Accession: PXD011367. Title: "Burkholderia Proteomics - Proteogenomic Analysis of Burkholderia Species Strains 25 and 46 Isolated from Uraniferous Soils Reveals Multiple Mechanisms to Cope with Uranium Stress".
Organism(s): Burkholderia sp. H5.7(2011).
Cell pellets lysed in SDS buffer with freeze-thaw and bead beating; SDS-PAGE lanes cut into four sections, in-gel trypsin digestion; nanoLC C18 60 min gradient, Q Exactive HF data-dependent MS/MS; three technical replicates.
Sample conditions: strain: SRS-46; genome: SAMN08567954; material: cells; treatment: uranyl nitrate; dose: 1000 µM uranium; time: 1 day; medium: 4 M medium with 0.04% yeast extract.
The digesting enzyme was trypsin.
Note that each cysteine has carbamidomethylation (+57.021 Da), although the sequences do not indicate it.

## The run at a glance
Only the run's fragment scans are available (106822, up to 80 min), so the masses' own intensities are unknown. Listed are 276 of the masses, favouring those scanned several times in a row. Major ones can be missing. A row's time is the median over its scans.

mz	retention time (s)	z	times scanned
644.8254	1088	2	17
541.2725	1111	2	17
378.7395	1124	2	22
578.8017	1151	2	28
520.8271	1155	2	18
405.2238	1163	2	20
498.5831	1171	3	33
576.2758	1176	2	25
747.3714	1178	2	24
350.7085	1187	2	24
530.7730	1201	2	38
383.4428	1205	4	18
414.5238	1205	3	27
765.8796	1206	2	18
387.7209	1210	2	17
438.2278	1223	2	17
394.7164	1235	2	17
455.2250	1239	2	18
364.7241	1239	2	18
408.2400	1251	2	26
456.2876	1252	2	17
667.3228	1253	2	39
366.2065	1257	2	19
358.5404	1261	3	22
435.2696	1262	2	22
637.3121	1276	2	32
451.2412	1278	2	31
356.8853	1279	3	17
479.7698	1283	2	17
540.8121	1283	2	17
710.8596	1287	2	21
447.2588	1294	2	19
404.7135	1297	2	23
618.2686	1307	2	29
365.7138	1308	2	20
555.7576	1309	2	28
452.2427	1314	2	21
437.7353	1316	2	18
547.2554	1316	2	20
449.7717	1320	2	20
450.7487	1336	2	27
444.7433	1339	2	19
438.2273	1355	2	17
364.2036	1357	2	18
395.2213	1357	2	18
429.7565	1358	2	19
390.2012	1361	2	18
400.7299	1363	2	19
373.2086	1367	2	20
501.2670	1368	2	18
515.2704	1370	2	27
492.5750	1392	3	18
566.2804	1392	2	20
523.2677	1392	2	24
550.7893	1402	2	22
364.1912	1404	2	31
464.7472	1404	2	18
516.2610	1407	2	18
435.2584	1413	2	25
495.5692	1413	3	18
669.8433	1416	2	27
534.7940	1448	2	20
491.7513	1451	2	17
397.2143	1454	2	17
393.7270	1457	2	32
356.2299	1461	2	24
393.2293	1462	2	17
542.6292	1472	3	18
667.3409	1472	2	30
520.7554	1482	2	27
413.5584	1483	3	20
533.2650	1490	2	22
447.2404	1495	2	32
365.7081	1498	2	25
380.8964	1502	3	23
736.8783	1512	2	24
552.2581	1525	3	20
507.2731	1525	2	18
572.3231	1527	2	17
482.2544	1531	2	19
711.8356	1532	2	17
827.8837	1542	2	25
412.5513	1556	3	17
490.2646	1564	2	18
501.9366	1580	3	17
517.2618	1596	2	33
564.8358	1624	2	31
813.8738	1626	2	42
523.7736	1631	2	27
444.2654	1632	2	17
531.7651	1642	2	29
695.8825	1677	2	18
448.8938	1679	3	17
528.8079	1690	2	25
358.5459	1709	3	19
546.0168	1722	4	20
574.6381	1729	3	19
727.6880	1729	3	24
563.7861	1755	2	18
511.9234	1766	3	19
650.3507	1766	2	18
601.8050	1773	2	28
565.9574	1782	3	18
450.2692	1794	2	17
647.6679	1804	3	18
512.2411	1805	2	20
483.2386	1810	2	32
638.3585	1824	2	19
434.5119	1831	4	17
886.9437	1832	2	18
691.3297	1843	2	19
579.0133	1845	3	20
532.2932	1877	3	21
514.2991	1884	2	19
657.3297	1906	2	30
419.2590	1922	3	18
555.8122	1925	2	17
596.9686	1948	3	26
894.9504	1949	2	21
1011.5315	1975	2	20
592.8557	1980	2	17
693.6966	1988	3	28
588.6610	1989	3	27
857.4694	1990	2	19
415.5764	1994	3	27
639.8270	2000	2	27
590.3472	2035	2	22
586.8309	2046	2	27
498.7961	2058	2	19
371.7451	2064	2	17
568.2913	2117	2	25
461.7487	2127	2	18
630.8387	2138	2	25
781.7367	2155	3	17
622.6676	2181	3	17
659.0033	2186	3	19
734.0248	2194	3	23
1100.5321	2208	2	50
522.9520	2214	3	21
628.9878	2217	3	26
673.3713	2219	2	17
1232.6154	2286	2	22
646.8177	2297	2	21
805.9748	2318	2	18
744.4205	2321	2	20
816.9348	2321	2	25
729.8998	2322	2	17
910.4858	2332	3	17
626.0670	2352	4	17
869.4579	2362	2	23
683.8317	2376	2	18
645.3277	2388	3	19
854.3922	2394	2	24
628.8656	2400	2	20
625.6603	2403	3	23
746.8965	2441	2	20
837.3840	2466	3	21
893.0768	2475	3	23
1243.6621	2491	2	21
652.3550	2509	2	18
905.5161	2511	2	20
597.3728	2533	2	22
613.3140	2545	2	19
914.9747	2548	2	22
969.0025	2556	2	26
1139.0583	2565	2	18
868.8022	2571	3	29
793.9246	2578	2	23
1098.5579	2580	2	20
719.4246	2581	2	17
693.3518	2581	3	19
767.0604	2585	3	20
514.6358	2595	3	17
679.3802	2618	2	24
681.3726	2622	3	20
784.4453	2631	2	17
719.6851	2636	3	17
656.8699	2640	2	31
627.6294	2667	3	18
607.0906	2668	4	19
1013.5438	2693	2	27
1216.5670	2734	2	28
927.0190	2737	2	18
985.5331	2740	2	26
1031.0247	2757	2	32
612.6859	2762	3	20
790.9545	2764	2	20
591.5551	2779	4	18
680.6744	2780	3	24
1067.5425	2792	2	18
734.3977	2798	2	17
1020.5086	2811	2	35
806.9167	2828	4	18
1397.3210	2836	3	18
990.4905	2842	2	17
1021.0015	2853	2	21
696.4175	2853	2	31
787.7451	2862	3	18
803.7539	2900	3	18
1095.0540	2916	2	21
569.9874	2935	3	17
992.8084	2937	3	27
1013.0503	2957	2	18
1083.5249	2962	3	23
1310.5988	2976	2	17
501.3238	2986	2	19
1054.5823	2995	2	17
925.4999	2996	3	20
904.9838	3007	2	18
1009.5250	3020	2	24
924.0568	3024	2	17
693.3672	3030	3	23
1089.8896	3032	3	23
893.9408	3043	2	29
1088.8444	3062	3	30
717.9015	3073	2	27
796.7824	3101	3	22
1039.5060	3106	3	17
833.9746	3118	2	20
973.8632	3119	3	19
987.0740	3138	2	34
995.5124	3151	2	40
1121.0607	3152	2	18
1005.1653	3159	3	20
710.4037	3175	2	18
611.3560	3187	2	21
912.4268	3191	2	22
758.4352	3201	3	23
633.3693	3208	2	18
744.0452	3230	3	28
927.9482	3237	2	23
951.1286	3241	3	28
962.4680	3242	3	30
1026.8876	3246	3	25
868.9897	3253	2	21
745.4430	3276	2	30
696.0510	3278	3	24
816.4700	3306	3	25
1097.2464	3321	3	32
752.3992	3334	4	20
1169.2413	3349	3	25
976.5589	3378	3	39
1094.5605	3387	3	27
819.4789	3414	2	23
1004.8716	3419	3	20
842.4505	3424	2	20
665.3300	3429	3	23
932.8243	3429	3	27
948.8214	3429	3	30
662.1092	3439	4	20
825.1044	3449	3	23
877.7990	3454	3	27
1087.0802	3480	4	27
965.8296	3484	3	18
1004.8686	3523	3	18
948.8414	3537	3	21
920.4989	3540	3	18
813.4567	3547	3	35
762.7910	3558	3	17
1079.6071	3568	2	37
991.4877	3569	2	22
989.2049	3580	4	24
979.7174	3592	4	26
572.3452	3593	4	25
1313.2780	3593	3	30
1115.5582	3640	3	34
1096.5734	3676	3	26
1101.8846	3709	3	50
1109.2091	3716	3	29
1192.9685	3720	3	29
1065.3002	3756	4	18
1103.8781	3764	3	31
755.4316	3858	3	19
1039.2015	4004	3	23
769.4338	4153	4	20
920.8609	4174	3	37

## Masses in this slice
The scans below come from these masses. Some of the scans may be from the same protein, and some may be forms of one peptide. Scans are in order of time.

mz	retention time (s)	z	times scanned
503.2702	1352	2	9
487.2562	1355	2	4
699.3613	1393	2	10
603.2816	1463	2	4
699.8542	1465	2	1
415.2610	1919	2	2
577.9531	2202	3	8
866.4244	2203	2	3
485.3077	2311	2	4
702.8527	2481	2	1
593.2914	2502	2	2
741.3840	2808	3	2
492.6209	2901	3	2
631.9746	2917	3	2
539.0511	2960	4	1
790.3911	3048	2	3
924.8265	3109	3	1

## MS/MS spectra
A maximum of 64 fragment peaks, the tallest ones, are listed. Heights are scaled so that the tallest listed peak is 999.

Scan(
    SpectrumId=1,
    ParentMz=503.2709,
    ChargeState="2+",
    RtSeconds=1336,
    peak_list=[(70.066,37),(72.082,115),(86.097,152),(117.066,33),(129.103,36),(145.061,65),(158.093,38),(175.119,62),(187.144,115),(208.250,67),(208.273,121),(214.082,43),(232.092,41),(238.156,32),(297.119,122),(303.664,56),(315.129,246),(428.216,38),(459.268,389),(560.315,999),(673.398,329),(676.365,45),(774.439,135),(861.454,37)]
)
Best hit: SGSTITGQVR (0.99)
Protein: Valine--tRNA ligase (valS, A0A103UAN1, Burkholderia cepacia)
Labelled peaks: y(5)+ 560.315, y(4)+ 459.268, y(6)+ 673.398, b(4)-H2O+ 315.129, L/I immonium 86.097, y(7)+ 774.439, V immonium 72.082, b(2)+ 145.061, y(1)+ 175.119, b(3)-H2O+ 214.082, b(3)+ 232.092, b(5)-H2O+ 428.216, y(1)-NH3+ 158.093, a(2)+ 117.066

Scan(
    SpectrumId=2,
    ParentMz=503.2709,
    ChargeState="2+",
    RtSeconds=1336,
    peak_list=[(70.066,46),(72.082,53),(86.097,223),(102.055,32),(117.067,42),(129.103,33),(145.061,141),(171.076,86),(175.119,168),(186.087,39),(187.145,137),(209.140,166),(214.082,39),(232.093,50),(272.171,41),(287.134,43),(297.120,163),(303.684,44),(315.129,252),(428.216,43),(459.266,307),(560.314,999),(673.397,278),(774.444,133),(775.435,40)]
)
Same precursor as scan 1 and at about the same time. Recurring here: scan 1's b(2)+, b(3)+, y(1)+, y(4)+, y(5)+, y(6)+ and y(7)+.
Best hit: SGSTITGQVR (0.99)
Protein: Valine--tRNA ligase (valS, A0A103UAN1, Burkholderia cepacia)
Labelled peaks: y(5)+ 560.314, y(4)+ 459.266, y(6)+ 673.397, b(4)-H2O+ 315.129, L/I immonium 86.097, y(1)+ 175.119, b(2)+ 145.061, y(7)+ 774.444, V immonium 72.082, b(3)+ 232.093, b(5)-H2O+ 428.216, TGQ internal 287.134, a(2)+ 117.067, GQ internal 186.087, b(3)-H2O+ 214.082

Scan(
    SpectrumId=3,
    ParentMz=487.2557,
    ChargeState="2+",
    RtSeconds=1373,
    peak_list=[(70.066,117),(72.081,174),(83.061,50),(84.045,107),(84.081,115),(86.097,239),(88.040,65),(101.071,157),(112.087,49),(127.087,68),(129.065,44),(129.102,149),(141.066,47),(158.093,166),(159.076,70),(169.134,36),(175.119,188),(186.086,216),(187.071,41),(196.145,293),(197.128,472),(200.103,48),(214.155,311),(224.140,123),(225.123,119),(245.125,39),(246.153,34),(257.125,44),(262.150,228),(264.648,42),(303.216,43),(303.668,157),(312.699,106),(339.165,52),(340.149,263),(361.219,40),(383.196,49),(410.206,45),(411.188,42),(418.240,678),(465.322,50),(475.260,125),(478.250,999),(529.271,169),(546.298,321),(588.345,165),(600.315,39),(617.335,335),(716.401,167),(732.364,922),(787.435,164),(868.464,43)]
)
Best hit: QLDAQGVSR (0.99)
Protein: Valine--tRNA ligase (valS, A0A103UAN1, Burkholderia cepacia)
Labelled peaks: parent-H2O++ 478.250, y(7)+ 732.364, y(4)+ 418.240, y(6)+ 617.335, y(5)+ 546.298, a(2)+ 214.155, b(3)-NH3+ 340.149, L/I immonium 86.097, y(2)+ 262.150, y(1)+ 175.119, V immonium 72.081, y(5)-NH3+ 529.271, y(1)-NH3+ 158.093, a(1)+ 101.071, b(2)-H2O+ 224.140, b(2)-NH3+ 225.123, Q-NH3 immonium 84.045, DA-CO internal 159.076, D immonium 88.040, b(3)-H2O+ 339.165, R-NH3 immonium 112.087, AQ internal 200.103, b(4)-H2O+ 410.206, b(4)-NH3+ 411.188, y(5)-H2O++ 264.648, DA internal 187.071, y(3)+ 361.219, y(2)-NH3+ 245.125, y(6)-NH3+ 600.315
Probable co-eluting peptide: NAAQLSAAAR (2+), giving b(2)+ 186.086, y(2)+ 246.153, b(3)+ 257.125, y(5)+ 475.260, y(6)+ 588.345, y(7)+ 716.401, y(8)+ 787.435

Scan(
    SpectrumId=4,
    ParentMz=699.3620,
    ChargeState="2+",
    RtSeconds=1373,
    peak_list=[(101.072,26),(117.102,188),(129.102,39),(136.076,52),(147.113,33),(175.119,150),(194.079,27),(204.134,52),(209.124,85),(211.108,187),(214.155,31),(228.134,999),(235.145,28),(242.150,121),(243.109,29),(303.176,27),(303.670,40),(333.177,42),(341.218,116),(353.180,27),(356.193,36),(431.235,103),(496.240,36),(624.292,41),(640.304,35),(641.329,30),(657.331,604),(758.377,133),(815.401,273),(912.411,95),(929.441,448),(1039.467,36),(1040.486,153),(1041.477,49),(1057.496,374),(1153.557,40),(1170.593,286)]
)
Best hit: VQIQNGTPEQQR (0.99)
Protein: Valine--tRNA ligase (valS, A0A103UAN1, Burkholderia cepacia)
Labelled peaks: b(2)+ 228.134, y(5)+ 657.331, y(8)+ 929.441, y(9)+ 1057.496, y(10)+ 1170.593, y(7)+ 815.401, b(2)-NH3+ 211.108, y(1)+ 175.119, y(6)+ 758.377, QI internal 242.150, b(3)+ 341.218, y(3)+ 431.235, y(8)-NH3+ 912.411, y(10)-NH3+ 1153.557, IQN internal 356.193, y(5)-NH3+ 640.304, QI-CO internal 214.155, QN internal 243.109, y(2)+ 303.176, Q immonium 101.072

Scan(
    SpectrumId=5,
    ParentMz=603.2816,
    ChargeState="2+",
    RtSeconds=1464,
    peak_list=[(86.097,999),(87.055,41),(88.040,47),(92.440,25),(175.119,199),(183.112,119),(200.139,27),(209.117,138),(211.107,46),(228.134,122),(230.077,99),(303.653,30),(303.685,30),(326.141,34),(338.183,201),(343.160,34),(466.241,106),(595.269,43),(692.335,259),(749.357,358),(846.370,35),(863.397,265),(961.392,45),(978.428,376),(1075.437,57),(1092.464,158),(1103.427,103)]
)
Best hit: INDNGPEQYR (0.99)
Protein: Valine--tRNA ligase (valS, A0A103UAN1, Burkholderia cepacia)
Labelled peaks: L/I immonium 86.097, y(8)+ 978.428, y(6)+ 749.357, y(7)+ 863.397, y(5)+ 692.335, y(2)+ 338.183, y(1)+ 175.119, y(9)+ 1092.464, b(2)+ 228.134, y(3)+ 466.241, ND internal 230.077, y(9)-NH3+ 1075.437, D immonium 88.040, b(2)-NH3+ 211.107, y(8)-NH3+ 961.392, N immonium 87.055, y(7)-NH3+ 846.370, b(3)+ 343.160, a(2)+ 200.139

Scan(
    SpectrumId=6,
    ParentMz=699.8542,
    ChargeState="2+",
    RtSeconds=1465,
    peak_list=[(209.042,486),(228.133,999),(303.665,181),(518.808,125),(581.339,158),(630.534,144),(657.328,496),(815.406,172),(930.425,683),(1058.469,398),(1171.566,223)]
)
Compared with scan 4, the neutral mass is about 0.98 Da heavier. The peaks in common include that scan's b(2)+ and y(5)+. Moved by the same mass: scan 4's y(8)+ to 930.425, y(10)+ to 1171.566.
Best hit: VQIQN(deam)GTPEQQR (0.90)
Protein: Valine--tRNA ligase (valS, A0A103UAN1, Burkholderia cepacia)
Labelled peaks: b(2)+ 228.133, y(8)+ 930.425, y(5)+ 657.328, y(10)+ 1171.566

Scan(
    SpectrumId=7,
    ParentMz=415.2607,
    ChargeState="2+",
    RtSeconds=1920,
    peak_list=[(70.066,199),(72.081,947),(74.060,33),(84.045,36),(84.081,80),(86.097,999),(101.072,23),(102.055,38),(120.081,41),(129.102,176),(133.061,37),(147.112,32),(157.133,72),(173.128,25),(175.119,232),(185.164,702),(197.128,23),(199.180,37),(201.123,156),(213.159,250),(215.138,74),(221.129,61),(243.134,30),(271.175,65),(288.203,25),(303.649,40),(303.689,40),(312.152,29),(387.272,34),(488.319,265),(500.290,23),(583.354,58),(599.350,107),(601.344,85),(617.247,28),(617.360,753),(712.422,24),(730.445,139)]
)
Best hit: VLETVLR (0.99)
Protein: Valine--tRNA ligase (valS, A0A103UAN1, Burkholderia cepacia)
Labelled peaks: L/I immonium 86.097, V immonium 72.081, y(5)+ 617.360, a(2)+ 185.164, y(4)+ 488.319, b(2)+ 213.159, y(1)+ 175.119, TV internal 201.123, y(6)+ 730.445, y(5)-H2O+ 599.350, LE-CO internal 215.138, y(2)-NH3+ 271.175, E immonium 102.055, E-H2O immonium 84.045, y(3)+ 387.272, T immonium 74.060, LE internal 243.134, y(2)+ 288.203, TV-CO internal 173.128

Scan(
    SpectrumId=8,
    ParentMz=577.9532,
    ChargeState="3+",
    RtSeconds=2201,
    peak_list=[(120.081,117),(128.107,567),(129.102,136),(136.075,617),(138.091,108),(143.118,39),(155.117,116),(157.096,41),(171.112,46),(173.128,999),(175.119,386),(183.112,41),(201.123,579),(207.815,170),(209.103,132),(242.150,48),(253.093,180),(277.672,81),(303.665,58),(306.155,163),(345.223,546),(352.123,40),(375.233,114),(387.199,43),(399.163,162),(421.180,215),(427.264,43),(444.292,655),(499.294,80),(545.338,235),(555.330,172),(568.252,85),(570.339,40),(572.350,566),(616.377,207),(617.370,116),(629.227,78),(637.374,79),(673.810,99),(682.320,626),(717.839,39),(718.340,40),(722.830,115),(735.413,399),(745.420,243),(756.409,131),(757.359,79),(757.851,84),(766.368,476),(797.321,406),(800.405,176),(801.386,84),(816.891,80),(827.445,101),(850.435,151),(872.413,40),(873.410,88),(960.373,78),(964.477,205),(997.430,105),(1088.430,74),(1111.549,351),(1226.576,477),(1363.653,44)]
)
Best hit: VTPAHDFNDYQVGLR (0.99)
Protein: Valine--tRNA ligase (valS, A0A103UAN1, Burkholderia cepacia)
Labelled peaks: a(2)+ 173.128, y(4)+ 444.292, y(11)++ 682.320, Y immonium 136.075, b(2)+ 201.123, y(5)+ 572.350, y(3)+ 345.223, y(10)+ 1226.576, y(13)++ 766.368, y(6)+ 735.413, y(1)+ 175.119, y(9)+ 1111.549, PAHD internal 421.180, y(8)+ 964.477, HD internal 253.093, y(5)-NH3+ 555.330, PAH internal 306.155, y(7)+ 850.435, VG-CO internal 129.102, AH internal 209.103, F immonium 120.081, b(13)++ 722.830, b(9)+ 997.430, y(11)-NH3++ 673.810, PAHDF internal 568.252, y(13)-NH3++ 757.851, y(14)++ 816.891, y(13)-H2O++ 757.359, GL internal 171.112, y(4)-NH3+ 427.264, b(2)-H2O+ 183.112, VG internal 157.096, y(12)++ M+1 718.340, GL-CO internal 143.118, y(12)++ 717.839

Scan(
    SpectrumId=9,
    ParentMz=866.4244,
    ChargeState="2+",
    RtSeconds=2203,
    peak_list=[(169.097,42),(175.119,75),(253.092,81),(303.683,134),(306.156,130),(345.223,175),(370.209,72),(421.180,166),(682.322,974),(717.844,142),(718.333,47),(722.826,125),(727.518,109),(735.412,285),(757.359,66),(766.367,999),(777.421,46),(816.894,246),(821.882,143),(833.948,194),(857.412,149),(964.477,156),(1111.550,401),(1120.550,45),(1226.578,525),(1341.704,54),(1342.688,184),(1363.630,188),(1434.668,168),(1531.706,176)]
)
Same neutral mass as scan 8, in a different charge state and at about the same time. Recurring here: that scan's y(6)+, y(8)+, y(9)+, y(10)+, y(11)++, y(12)++, y(13)++ and y(14)++.
Best hit: VTPAHDFNDYQVGLR (0.99)
Protein: Valine--tRNA ligase (valS, A0A103UAN1, Burkholderia cepacia)
Labelled peaks: y(13)++ 766.367, y(11)++ 682.322, y(10)+ 1226.578, y(9)+ 1111.550, y(6)+ 735.412, y(14)++ 816.894, y(11)+ 1363.630, y(3)+ 345.223, y(12)+ 1434.668, PAHD internal 421.180, y(8)+ 964.477, parent-H2O++ 857.412, y(12)++ 717.844, PAH internal 306.156, b(13)++ 722.826, HD internal 253.092, y(1)+ 175.119, y(13)-H2O++ 757.359, PA internal 169.097

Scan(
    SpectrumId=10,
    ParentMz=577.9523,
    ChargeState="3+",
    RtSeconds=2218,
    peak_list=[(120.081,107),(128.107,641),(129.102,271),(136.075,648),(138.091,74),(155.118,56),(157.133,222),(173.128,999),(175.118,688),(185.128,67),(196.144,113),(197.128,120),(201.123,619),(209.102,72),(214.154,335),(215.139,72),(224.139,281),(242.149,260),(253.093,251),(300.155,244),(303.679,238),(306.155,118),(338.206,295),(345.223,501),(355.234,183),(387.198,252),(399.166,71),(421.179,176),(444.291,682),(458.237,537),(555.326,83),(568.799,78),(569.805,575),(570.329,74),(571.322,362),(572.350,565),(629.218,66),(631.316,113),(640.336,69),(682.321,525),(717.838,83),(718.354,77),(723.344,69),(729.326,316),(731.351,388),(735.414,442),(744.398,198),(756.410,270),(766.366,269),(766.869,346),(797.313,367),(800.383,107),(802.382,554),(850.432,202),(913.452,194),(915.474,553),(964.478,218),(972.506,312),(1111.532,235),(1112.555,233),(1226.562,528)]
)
The same neutral mass as scan 9, at another charge and at about the same time. Recurring here: that scan's y(1)+, y(3)+, y(6)+, y(8)+, y(11)++, y(12)++ and y(13)++.
Best hit: VTPAHDFNDYQVGLR (0.99)
Protein: Valine--tRNA ligase (valS, A0A103UAN1, Burkholderia cepacia)
Labelled peaks: a(2)+ 173.128, y(1)+ 175.118, y(4)+ 444.291, Y immonium 136.075, b(2)+ 201.123, y(5)+ 572.350, y(11)++ 682.321, y(3)+ 345.223, y(6)+ 735.414, y(13)++ M+1 766.869, y(13)++ 766.366, HD internal 253.093, y(8)+ 964.478, y(7)+ 850.432, PAHD internal 421.179, PAH internal 306.155, F immonium 120.081, y(12)++ 717.838, y(5)-NH3+ 555.326, AH internal 209.102
Probable co-eluting peptide: QLIACLAPDR (2+), giving b(2)+ 242.149, b(3)+ 355.234, y(3)+ 387.198, y(4)+ 458.237, y(5)+ 571.322, y(6)+ 731.351, y(7)+ 802.382, y(8)+ 915.474

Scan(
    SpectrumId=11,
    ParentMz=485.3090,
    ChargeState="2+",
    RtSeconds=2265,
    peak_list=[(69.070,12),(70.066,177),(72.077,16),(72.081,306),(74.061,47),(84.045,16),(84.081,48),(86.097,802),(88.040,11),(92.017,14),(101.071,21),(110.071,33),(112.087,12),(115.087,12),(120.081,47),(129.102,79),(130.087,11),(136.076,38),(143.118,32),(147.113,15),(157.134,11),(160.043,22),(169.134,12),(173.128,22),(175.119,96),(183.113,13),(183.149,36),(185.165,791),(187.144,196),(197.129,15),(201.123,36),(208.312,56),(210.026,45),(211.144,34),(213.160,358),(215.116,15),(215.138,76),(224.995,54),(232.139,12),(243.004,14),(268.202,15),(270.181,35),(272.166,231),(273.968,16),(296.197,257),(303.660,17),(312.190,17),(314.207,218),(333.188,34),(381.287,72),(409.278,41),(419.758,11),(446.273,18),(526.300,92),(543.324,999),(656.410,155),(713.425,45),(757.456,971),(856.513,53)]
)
Best hit: LVTLPLTGR (0.99)
Protein: Valine--tRNA ligase (valS, A0A103UAN1, Burkholderia cepacia)
Labelled peaks: y(5)+ 543.324, y(7)+ 757.456, L/I immonium 86.097, a(2)+ 185.165, b(2)+ 213.160, V immonium 72.081, b(3)-H2O+ 296.197, y(5)++ 272.166, b(3)+ 314.207, TL-CO internal 187.144, P immonium 70.066, y(6)+ 656.410, y(1)+ 175.119, y(5)-NH3+ 526.300, TL internal 215.138, T immonium 74.061, b(4)-H2O+ 409.278, VT internal 201.123, LP-CO internal 183.149, y(3)+ 333.188, LP internal 211.144, VT-CO internal 173.128, y(4)+ 446.273, TLP internal 312.190, TL-H2O internal 197.129, y(2)-NH3+ 215.116, VT-H2O internal 183.113, y(2)+ 232.139, R-NH3 immonium 112.087, y(8)-H2O++ 419.758

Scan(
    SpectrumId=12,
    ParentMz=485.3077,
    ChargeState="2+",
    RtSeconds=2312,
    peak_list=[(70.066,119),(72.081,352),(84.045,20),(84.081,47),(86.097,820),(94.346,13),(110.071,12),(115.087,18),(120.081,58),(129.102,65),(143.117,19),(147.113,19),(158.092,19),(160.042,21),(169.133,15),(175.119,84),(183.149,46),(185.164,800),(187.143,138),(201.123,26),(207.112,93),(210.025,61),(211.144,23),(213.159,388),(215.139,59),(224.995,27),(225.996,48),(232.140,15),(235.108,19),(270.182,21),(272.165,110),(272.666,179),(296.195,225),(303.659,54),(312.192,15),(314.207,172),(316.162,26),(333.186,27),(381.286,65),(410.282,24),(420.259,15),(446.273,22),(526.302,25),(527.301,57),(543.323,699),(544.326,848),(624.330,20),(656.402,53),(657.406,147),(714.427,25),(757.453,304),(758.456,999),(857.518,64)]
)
The same precursor as scan 11. The peaks in common include that scan's y(1)+, y(2)+, y(3)+, y(4)+, y(5)+, y(5)++, y(6)+ and y(7)+.
Best hit: LVTLPLTGR (0.99)
Protein: Valine--tRNA ligase (valS, A0A103UAN1, Burkholderia cepacia)
Labelled peaks: L/I immonium 86.097, a(2)+ 185.164, y(5)+ 543.323, b(2)+ 213.159, V immonium 72.081, y(7)+ 757.453, b(3)-H2O+ 296.195, b(3)+ 314.207, TL-CO internal 187.143, P immonium 70.066, y(5)++ 272.165, y(1)+ 175.119, TL internal 215.139, y(6)+ 656.402, LP-CO internal 183.149, y(3)+ 333.186, VT internal 201.123, y(3)-NH3+ 316.162, y(5)-NH3+ 526.302, LP internal 211.144, y(4)+ 446.273, y(1)-NH3+ 158.092, TLP internal 312.192, y(2)+ 232.140

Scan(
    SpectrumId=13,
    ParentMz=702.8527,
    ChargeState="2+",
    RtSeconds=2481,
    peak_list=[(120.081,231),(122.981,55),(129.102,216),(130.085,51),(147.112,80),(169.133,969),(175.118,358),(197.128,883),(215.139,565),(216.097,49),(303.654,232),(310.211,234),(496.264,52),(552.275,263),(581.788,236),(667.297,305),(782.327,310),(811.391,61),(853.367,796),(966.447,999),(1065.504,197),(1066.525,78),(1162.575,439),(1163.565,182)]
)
Best hit: EIPVIADDYVDR (0.99)
Protein: Valine--tRNA ligase (valS, A0A103UAN1, Burkholderia cepacia)
Labelled peaks: y(8)+ 966.447, PV-CO internal 169.133, PV internal 197.128, y(7)+ 853.367, a(2)+ 215.139, y(10)+ 1162.575, y(1)+ 175.118, y(6)+ 782.327, y(5)+ 667.297, y(4)+ 552.275, y(10)++ 581.788, IPV internal 310.211

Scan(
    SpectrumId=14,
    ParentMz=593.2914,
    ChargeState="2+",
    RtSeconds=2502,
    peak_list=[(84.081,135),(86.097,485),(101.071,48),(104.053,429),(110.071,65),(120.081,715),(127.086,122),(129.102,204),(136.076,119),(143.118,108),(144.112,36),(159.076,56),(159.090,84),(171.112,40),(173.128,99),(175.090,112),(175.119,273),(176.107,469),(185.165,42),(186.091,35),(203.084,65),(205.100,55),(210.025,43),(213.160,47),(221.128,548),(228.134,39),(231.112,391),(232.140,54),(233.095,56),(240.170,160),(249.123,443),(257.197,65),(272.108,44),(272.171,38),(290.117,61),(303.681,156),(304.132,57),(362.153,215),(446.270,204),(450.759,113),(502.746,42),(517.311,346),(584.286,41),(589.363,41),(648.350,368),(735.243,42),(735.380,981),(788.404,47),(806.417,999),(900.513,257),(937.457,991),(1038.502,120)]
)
Best hit: FTMASMATLGR (0.99)
Protein: Valine--tRNA ligase (valS, A0A103UAN1, Burkholderia cepacia)
Labelled peaks: y(8)+ 806.417, y(9)+ 937.457, y(7)+ 735.380, F immonium 120.081, a(2)+ 221.128, L/I immonium 86.097, b(2)+ 249.123, M immonium 104.053, b(2)-H2O+ 231.112, y(6)+ 648.350, y(5)+ 517.311, y(1)+ 175.119, b(3)-H2O+ 362.153, y(4)+ 446.270, y(10)+ 1038.502, MA-CO internal 175.090, LG-CO internal 143.118, MA internal 203.084, MAS internal 290.117, TMA internal 304.132, AS internal 159.076, TM internal 233.095, TM-CO internal 205.100, y(2)+ 232.140, y(8)-H2O+ 788.404, MAS-H2O internal 272.108, parent-H2O++ 584.286, LG internal 171.112

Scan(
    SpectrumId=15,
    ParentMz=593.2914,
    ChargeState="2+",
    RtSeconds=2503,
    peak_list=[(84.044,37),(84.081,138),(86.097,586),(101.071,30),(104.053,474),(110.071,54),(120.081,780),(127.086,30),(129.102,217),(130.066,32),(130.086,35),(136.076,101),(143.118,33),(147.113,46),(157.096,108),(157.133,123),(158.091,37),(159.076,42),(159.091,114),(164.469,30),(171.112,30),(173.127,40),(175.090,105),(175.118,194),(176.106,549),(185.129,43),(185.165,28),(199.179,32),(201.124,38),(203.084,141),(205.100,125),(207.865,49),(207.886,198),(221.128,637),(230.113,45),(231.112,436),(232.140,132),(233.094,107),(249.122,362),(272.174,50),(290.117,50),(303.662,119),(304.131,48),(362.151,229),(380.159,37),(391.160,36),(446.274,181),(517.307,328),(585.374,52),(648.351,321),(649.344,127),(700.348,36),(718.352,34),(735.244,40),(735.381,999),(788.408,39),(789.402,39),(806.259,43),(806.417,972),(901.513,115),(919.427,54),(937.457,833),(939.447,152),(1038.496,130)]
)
Same precursor as scan 14 and at about the same time. The peaks in common include scan 14's y(2)+, y(4)+, y(5)+, y(6)+, y(7)+, y(8)+, y(9)+ and y(10)+.
Best hit: FTMASMATLGR (0.99)
Protein: Valine--tRNA ligase (valS, A0A103UAN1, Burkholderia cepacia)
Labelled peaks: y(7)+ 735.381, y(8)+ 806.417, y(9)+ 937.457, F immonium 120.081, a(2)+ 221.128, L/I immonium 86.097, M immonium 104.053, b(2)-H2O+ 231.112, b(2)+ 249.122, y(5)+ 517.307, y(6)+ 648.351, b(3)-H2O+ 362.151, y(1)+ 175.118, y(4)+ 446.274, MA internal 203.084, y(2)+ 232.140, y(10)+ 1038.496, TM-CO internal 205.100, TM internal 233.094, MA-CO internal 175.090, MAS internal 290.117, TMA internal 304.131, AS internal 159.076, y(8)-H2O+ 788.408, b(3)+ 380.159, y(1)-NH3+ 158.091, y(7)-NH3+ 718.352, LG-CO internal 143.118, LG internal 171.112

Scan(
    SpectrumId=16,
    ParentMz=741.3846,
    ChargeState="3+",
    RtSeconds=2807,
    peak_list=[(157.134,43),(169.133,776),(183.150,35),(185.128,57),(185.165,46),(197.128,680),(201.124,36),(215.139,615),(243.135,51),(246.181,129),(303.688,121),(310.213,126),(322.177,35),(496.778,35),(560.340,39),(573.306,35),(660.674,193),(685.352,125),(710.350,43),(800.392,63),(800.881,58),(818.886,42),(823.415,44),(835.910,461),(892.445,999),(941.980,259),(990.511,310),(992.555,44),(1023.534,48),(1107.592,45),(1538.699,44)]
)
Best hit: EIPVIADDYVDREFGTGVVK (0.99)
Protein: Valine--tRNA ligase (valS, A0A103UAN1, Burkholderia cepacia)
Labelled peaks: y(16)++ 892.445, PV-CO internal 169.133, PV internal 197.128, a(2)+ 215.139, y(15)++ 835.910, y(18)++ 990.511, y(17)++ 941.980, y(18)+++ 660.674, y(2)+ 246.181, IPV internal 310.213, y(12)++ 685.352, y(14)++ 800.392, IA internal 185.128, b(2)+ 243.135, y(10)+ 1107.592, y(9)+ 992.555, IA-CO internal 157.134, y(6)+ 560.340, b(3)-H2O+ 322.177, y(9)++ 496.778

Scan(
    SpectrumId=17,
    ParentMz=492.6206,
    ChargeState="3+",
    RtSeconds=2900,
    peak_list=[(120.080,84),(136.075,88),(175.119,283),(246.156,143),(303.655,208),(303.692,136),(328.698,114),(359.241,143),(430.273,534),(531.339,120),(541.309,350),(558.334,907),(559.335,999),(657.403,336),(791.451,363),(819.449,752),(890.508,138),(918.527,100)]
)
Best hit: LR(me)GFAPYVQALAR (0.85)
Protein: a variant or close relative of Valine--tRNA ligase (valS, A0A103UAN1, Burkholderia cepacia)
Labelled peaks: b(5)+ 559.335, y(5)+ 558.334, b(7)+ 819.449, y(4)+ 430.273, a(7)+ 791.451, y(5)-NH3+ 541.309, y(6)+ 657.403, y(1)+ 175.119, y(2)+ 246.156, y(3)+ 359.241, a(5)+ 531.339, b(6)++ 328.698, b(8)+ 918.527, Y immonium 136.075, F immonium 120.080

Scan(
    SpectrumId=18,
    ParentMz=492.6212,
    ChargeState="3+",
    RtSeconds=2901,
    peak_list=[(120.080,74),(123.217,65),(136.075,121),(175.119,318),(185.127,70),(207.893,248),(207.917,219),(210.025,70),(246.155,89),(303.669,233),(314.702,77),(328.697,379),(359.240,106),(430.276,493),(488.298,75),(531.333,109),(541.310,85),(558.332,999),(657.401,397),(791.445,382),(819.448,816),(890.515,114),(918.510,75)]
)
The same precursor as scan 17 and at about the same time. Recurring here: scan 17's b(7)+, b(8)+, y(1)+, y(2)+, y(3)+, y(4)+, y(5)+ and y(6)+.
Best hit: LR(me)GFAPYVQALAR (0.85)
Protein: a variant or close relative of Valine--tRNA ligase (valS, A0A103UAN1, Burkholderia cepacia)
Labelled peaks: y(5)+ 558.332, b(7)+ 819.448, y(4)+ 430.276, y(6)+ 657.401, b(6)++ 328.697, y(1)+ 175.119, Y immonium 136.075, y(3)+ 359.240, y(2)+ 246.155, y(5)-NH3+ 541.310, b(4)+ 488.298, b(8)+ 918.510, F immonium 120.080, AL internal 185.127

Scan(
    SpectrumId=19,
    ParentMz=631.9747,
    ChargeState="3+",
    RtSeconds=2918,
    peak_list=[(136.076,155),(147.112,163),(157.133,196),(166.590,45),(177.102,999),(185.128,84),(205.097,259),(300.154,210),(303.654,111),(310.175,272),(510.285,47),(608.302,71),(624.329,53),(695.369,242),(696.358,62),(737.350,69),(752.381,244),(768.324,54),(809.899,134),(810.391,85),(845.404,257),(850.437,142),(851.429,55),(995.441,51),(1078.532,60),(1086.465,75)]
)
Best hit: GFADYRFDNIANSIYK (0.99)
Protein: a variant or close relative of Valine--tRNA ligase (valS, A0A103UAN1, Burkholderia cepacia)
Labelled peaks: a(2)+ 177.102, y(2)+ 310.175, b(2)+ 205.097, y(14)++ 845.404, y(12)++ 752.381, y(6)+ 695.369, IA-CO internal 157.133, y(1)+ 147.112, Y immonium 136.076, y(13)++ 809.899, IA internal 185.128, b(9)+ 1086.465, y(5)+ 624.329, y(4)+ 510.285

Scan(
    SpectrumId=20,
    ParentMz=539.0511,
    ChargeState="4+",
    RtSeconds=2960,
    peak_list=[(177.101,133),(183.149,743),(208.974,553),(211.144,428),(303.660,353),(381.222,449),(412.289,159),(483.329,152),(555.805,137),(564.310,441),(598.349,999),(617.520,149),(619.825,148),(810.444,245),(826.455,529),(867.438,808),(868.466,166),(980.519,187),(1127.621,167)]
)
Best hit: KAIVADLDAQGFLDSVKPHK at M+1 (0.45); alternatively KAIVADLDAEGFLDSVKPHK (0.40)
The fragments do not clearly separate these candidates.
Labelled peaks, taking the likeliest candidate: b(6)+ 598.349, b(8)+ 826.455, y(3)+ 381.222, y(10)++ 564.310, y(7)+ 810.444, y(10)+ 1127.621, b(4)+ 412.289, b(5)+ 483.329, y(11)-NH3++ 619.825, y(10)-NH3++ 555.805

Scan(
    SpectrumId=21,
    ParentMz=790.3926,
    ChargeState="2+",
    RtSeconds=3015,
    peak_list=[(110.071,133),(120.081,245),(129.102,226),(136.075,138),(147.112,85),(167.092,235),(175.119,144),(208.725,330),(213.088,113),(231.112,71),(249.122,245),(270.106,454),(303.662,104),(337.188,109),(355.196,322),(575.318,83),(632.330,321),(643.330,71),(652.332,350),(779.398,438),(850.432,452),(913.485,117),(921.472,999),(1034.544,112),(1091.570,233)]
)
Best hit: EFPDGIAAFGTDALR (0.99)
Protein: Valine--tRNA ligase (valS, A0A103UAN1, Burkholderia cepacia)
Labelled peaks: y(9)+ 921.472, PDG internal 270.106, y(8)+ 850.432, y(7)+ 779.398, y(13)++ 652.332, y(6)+ 632.330, F immonium 120.081, a(2)+ 249.122, y(11)+ 1091.570, y(1)+ 175.119, y(10)+ 1034.544, y(5)+ 575.318, y(13)-H2O++ 643.330

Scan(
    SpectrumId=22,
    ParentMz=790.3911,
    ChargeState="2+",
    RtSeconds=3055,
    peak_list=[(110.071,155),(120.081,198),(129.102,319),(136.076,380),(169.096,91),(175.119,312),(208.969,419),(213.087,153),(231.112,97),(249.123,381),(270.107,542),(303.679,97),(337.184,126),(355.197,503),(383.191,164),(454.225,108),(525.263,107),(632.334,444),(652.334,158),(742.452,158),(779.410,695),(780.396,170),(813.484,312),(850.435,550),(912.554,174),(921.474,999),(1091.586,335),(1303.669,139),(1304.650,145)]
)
The same precursor as scan 21. Shared peaks include scan 21's y(1)+, y(6)+, y(7)+, y(8)+, y(9)+, y(11)+ and y(13)++.
Best hit: EFPDGIAAFGTDALR (0.99)
Protein: Valine--tRNA ligase (valS, A0A103UAN1, Burkholderia cepacia)
Labelled peaks: y(9)+ 921.474, y(7)+ 779.410, y(8)+ 850.435, PDG internal 270.107, y(6)+ 632.334, a(2)+ 249.123, y(11)+ 1091.586, y(1)+ 175.119, F immonium 120.081, PDGI internal 383.191, y(13)++ 652.334, PD internal 213.087, y(13)+ 1303.669, PDGIAA internal 525.263

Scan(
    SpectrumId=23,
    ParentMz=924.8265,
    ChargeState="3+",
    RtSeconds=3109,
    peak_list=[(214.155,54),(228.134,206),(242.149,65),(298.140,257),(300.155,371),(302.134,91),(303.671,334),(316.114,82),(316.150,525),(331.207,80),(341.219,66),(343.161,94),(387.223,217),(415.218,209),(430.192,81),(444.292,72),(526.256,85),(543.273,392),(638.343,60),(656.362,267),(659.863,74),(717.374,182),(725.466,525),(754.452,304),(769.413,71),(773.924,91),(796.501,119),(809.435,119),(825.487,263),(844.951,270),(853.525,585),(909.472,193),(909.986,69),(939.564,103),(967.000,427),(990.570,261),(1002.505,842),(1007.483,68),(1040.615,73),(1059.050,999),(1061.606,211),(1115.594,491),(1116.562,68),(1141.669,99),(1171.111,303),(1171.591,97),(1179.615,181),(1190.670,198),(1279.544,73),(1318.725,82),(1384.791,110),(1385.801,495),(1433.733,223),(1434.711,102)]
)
Best hit: LSDVQILADEAALDKEAHGAPIAIVGR (0.90)
Protein: a variant or close relative of Valine--tRNA ligase (valS, A0A103UAN1, Burkholderia cepacia)
Labelled peaks: y(9)+ 853.525, b(3)+ 316.150, y(7)+ 725.466, y(22)++ 1115.594, y(19)++ 967.000, b(5)+ 543.273, y(23)-NH3++ 1171.111, b(6)+ 656.362, y(10)+ 990.570, b(3)-H2O+ 298.140, a(4)+ 387.223, y(11)+ 1061.606, b(4)+ 415.218, VQ internal 228.134, y(12)+ 1190.670, y(8)+ 796.501, DVQ internal 343.161, y(15)++ 773.924, SDV internal 302.134, b(5)-NH3+ 526.256, ADE internal 316.114, SDVQ internal 430.192, y(3)+ 331.207, y(4)+ 444.292, VQI internal 341.219, QI internal 242.149, b(6)-H2O+ 638.343, QI-CO internal 214.155
Probable co-eluting peptide: IADYPFTTLAPNLGVVR (2+), giving b(3)+ 300.155, y(7)+ 754.452, y(8)+ 825.487, y(13)+ 1384.791

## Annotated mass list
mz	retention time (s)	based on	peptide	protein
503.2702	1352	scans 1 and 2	SGSTITGQVR	valS
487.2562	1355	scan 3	QLDAQGVSR	valS
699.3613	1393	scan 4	VQIQNGTPEQQR	valS
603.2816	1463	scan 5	INDNGPEQYR	valS
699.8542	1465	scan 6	VQIQN(deam)GTPEQQR	valS
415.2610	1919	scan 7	VLETVLR	valS
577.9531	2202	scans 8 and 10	VTPAHDFNDYQVGLR	valS
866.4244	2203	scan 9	VTPAHDFNDYQVGLR	valS
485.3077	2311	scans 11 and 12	LVTLPLTGR	valS
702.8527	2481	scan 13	EIPVIADDYVDR	valS
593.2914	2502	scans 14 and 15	FTMASMATLGR	valS
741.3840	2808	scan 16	EIPVIADDYVDREFGTGVVK	valS
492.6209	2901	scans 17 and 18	LR(me)GFAPYVQALAR	a variant or close relative of valS
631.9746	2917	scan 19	GFADYRFDNIANSIYK	a variant or close relative of valS
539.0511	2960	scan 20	KAIVADLDAQGFLDSVKPHK at M+1 (only a guess)	-
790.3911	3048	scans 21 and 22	EFPDGIAAFGTDALR	valS
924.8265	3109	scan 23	LSDVQILADEAALDKEAHGAPIAIVGR	a variant or close relative of valS

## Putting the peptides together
- Scans 1, 2, 3, 4, 5, 6, 7, 8, 9, 10, 11, 12, 13, 14, 15, 16, 17, 18, 19, 21, 22 and 23: 14 peptides of Valine--tRNA ligase (valS, A0A103UAN1, Burkholderia cepacia) or of its close relatives.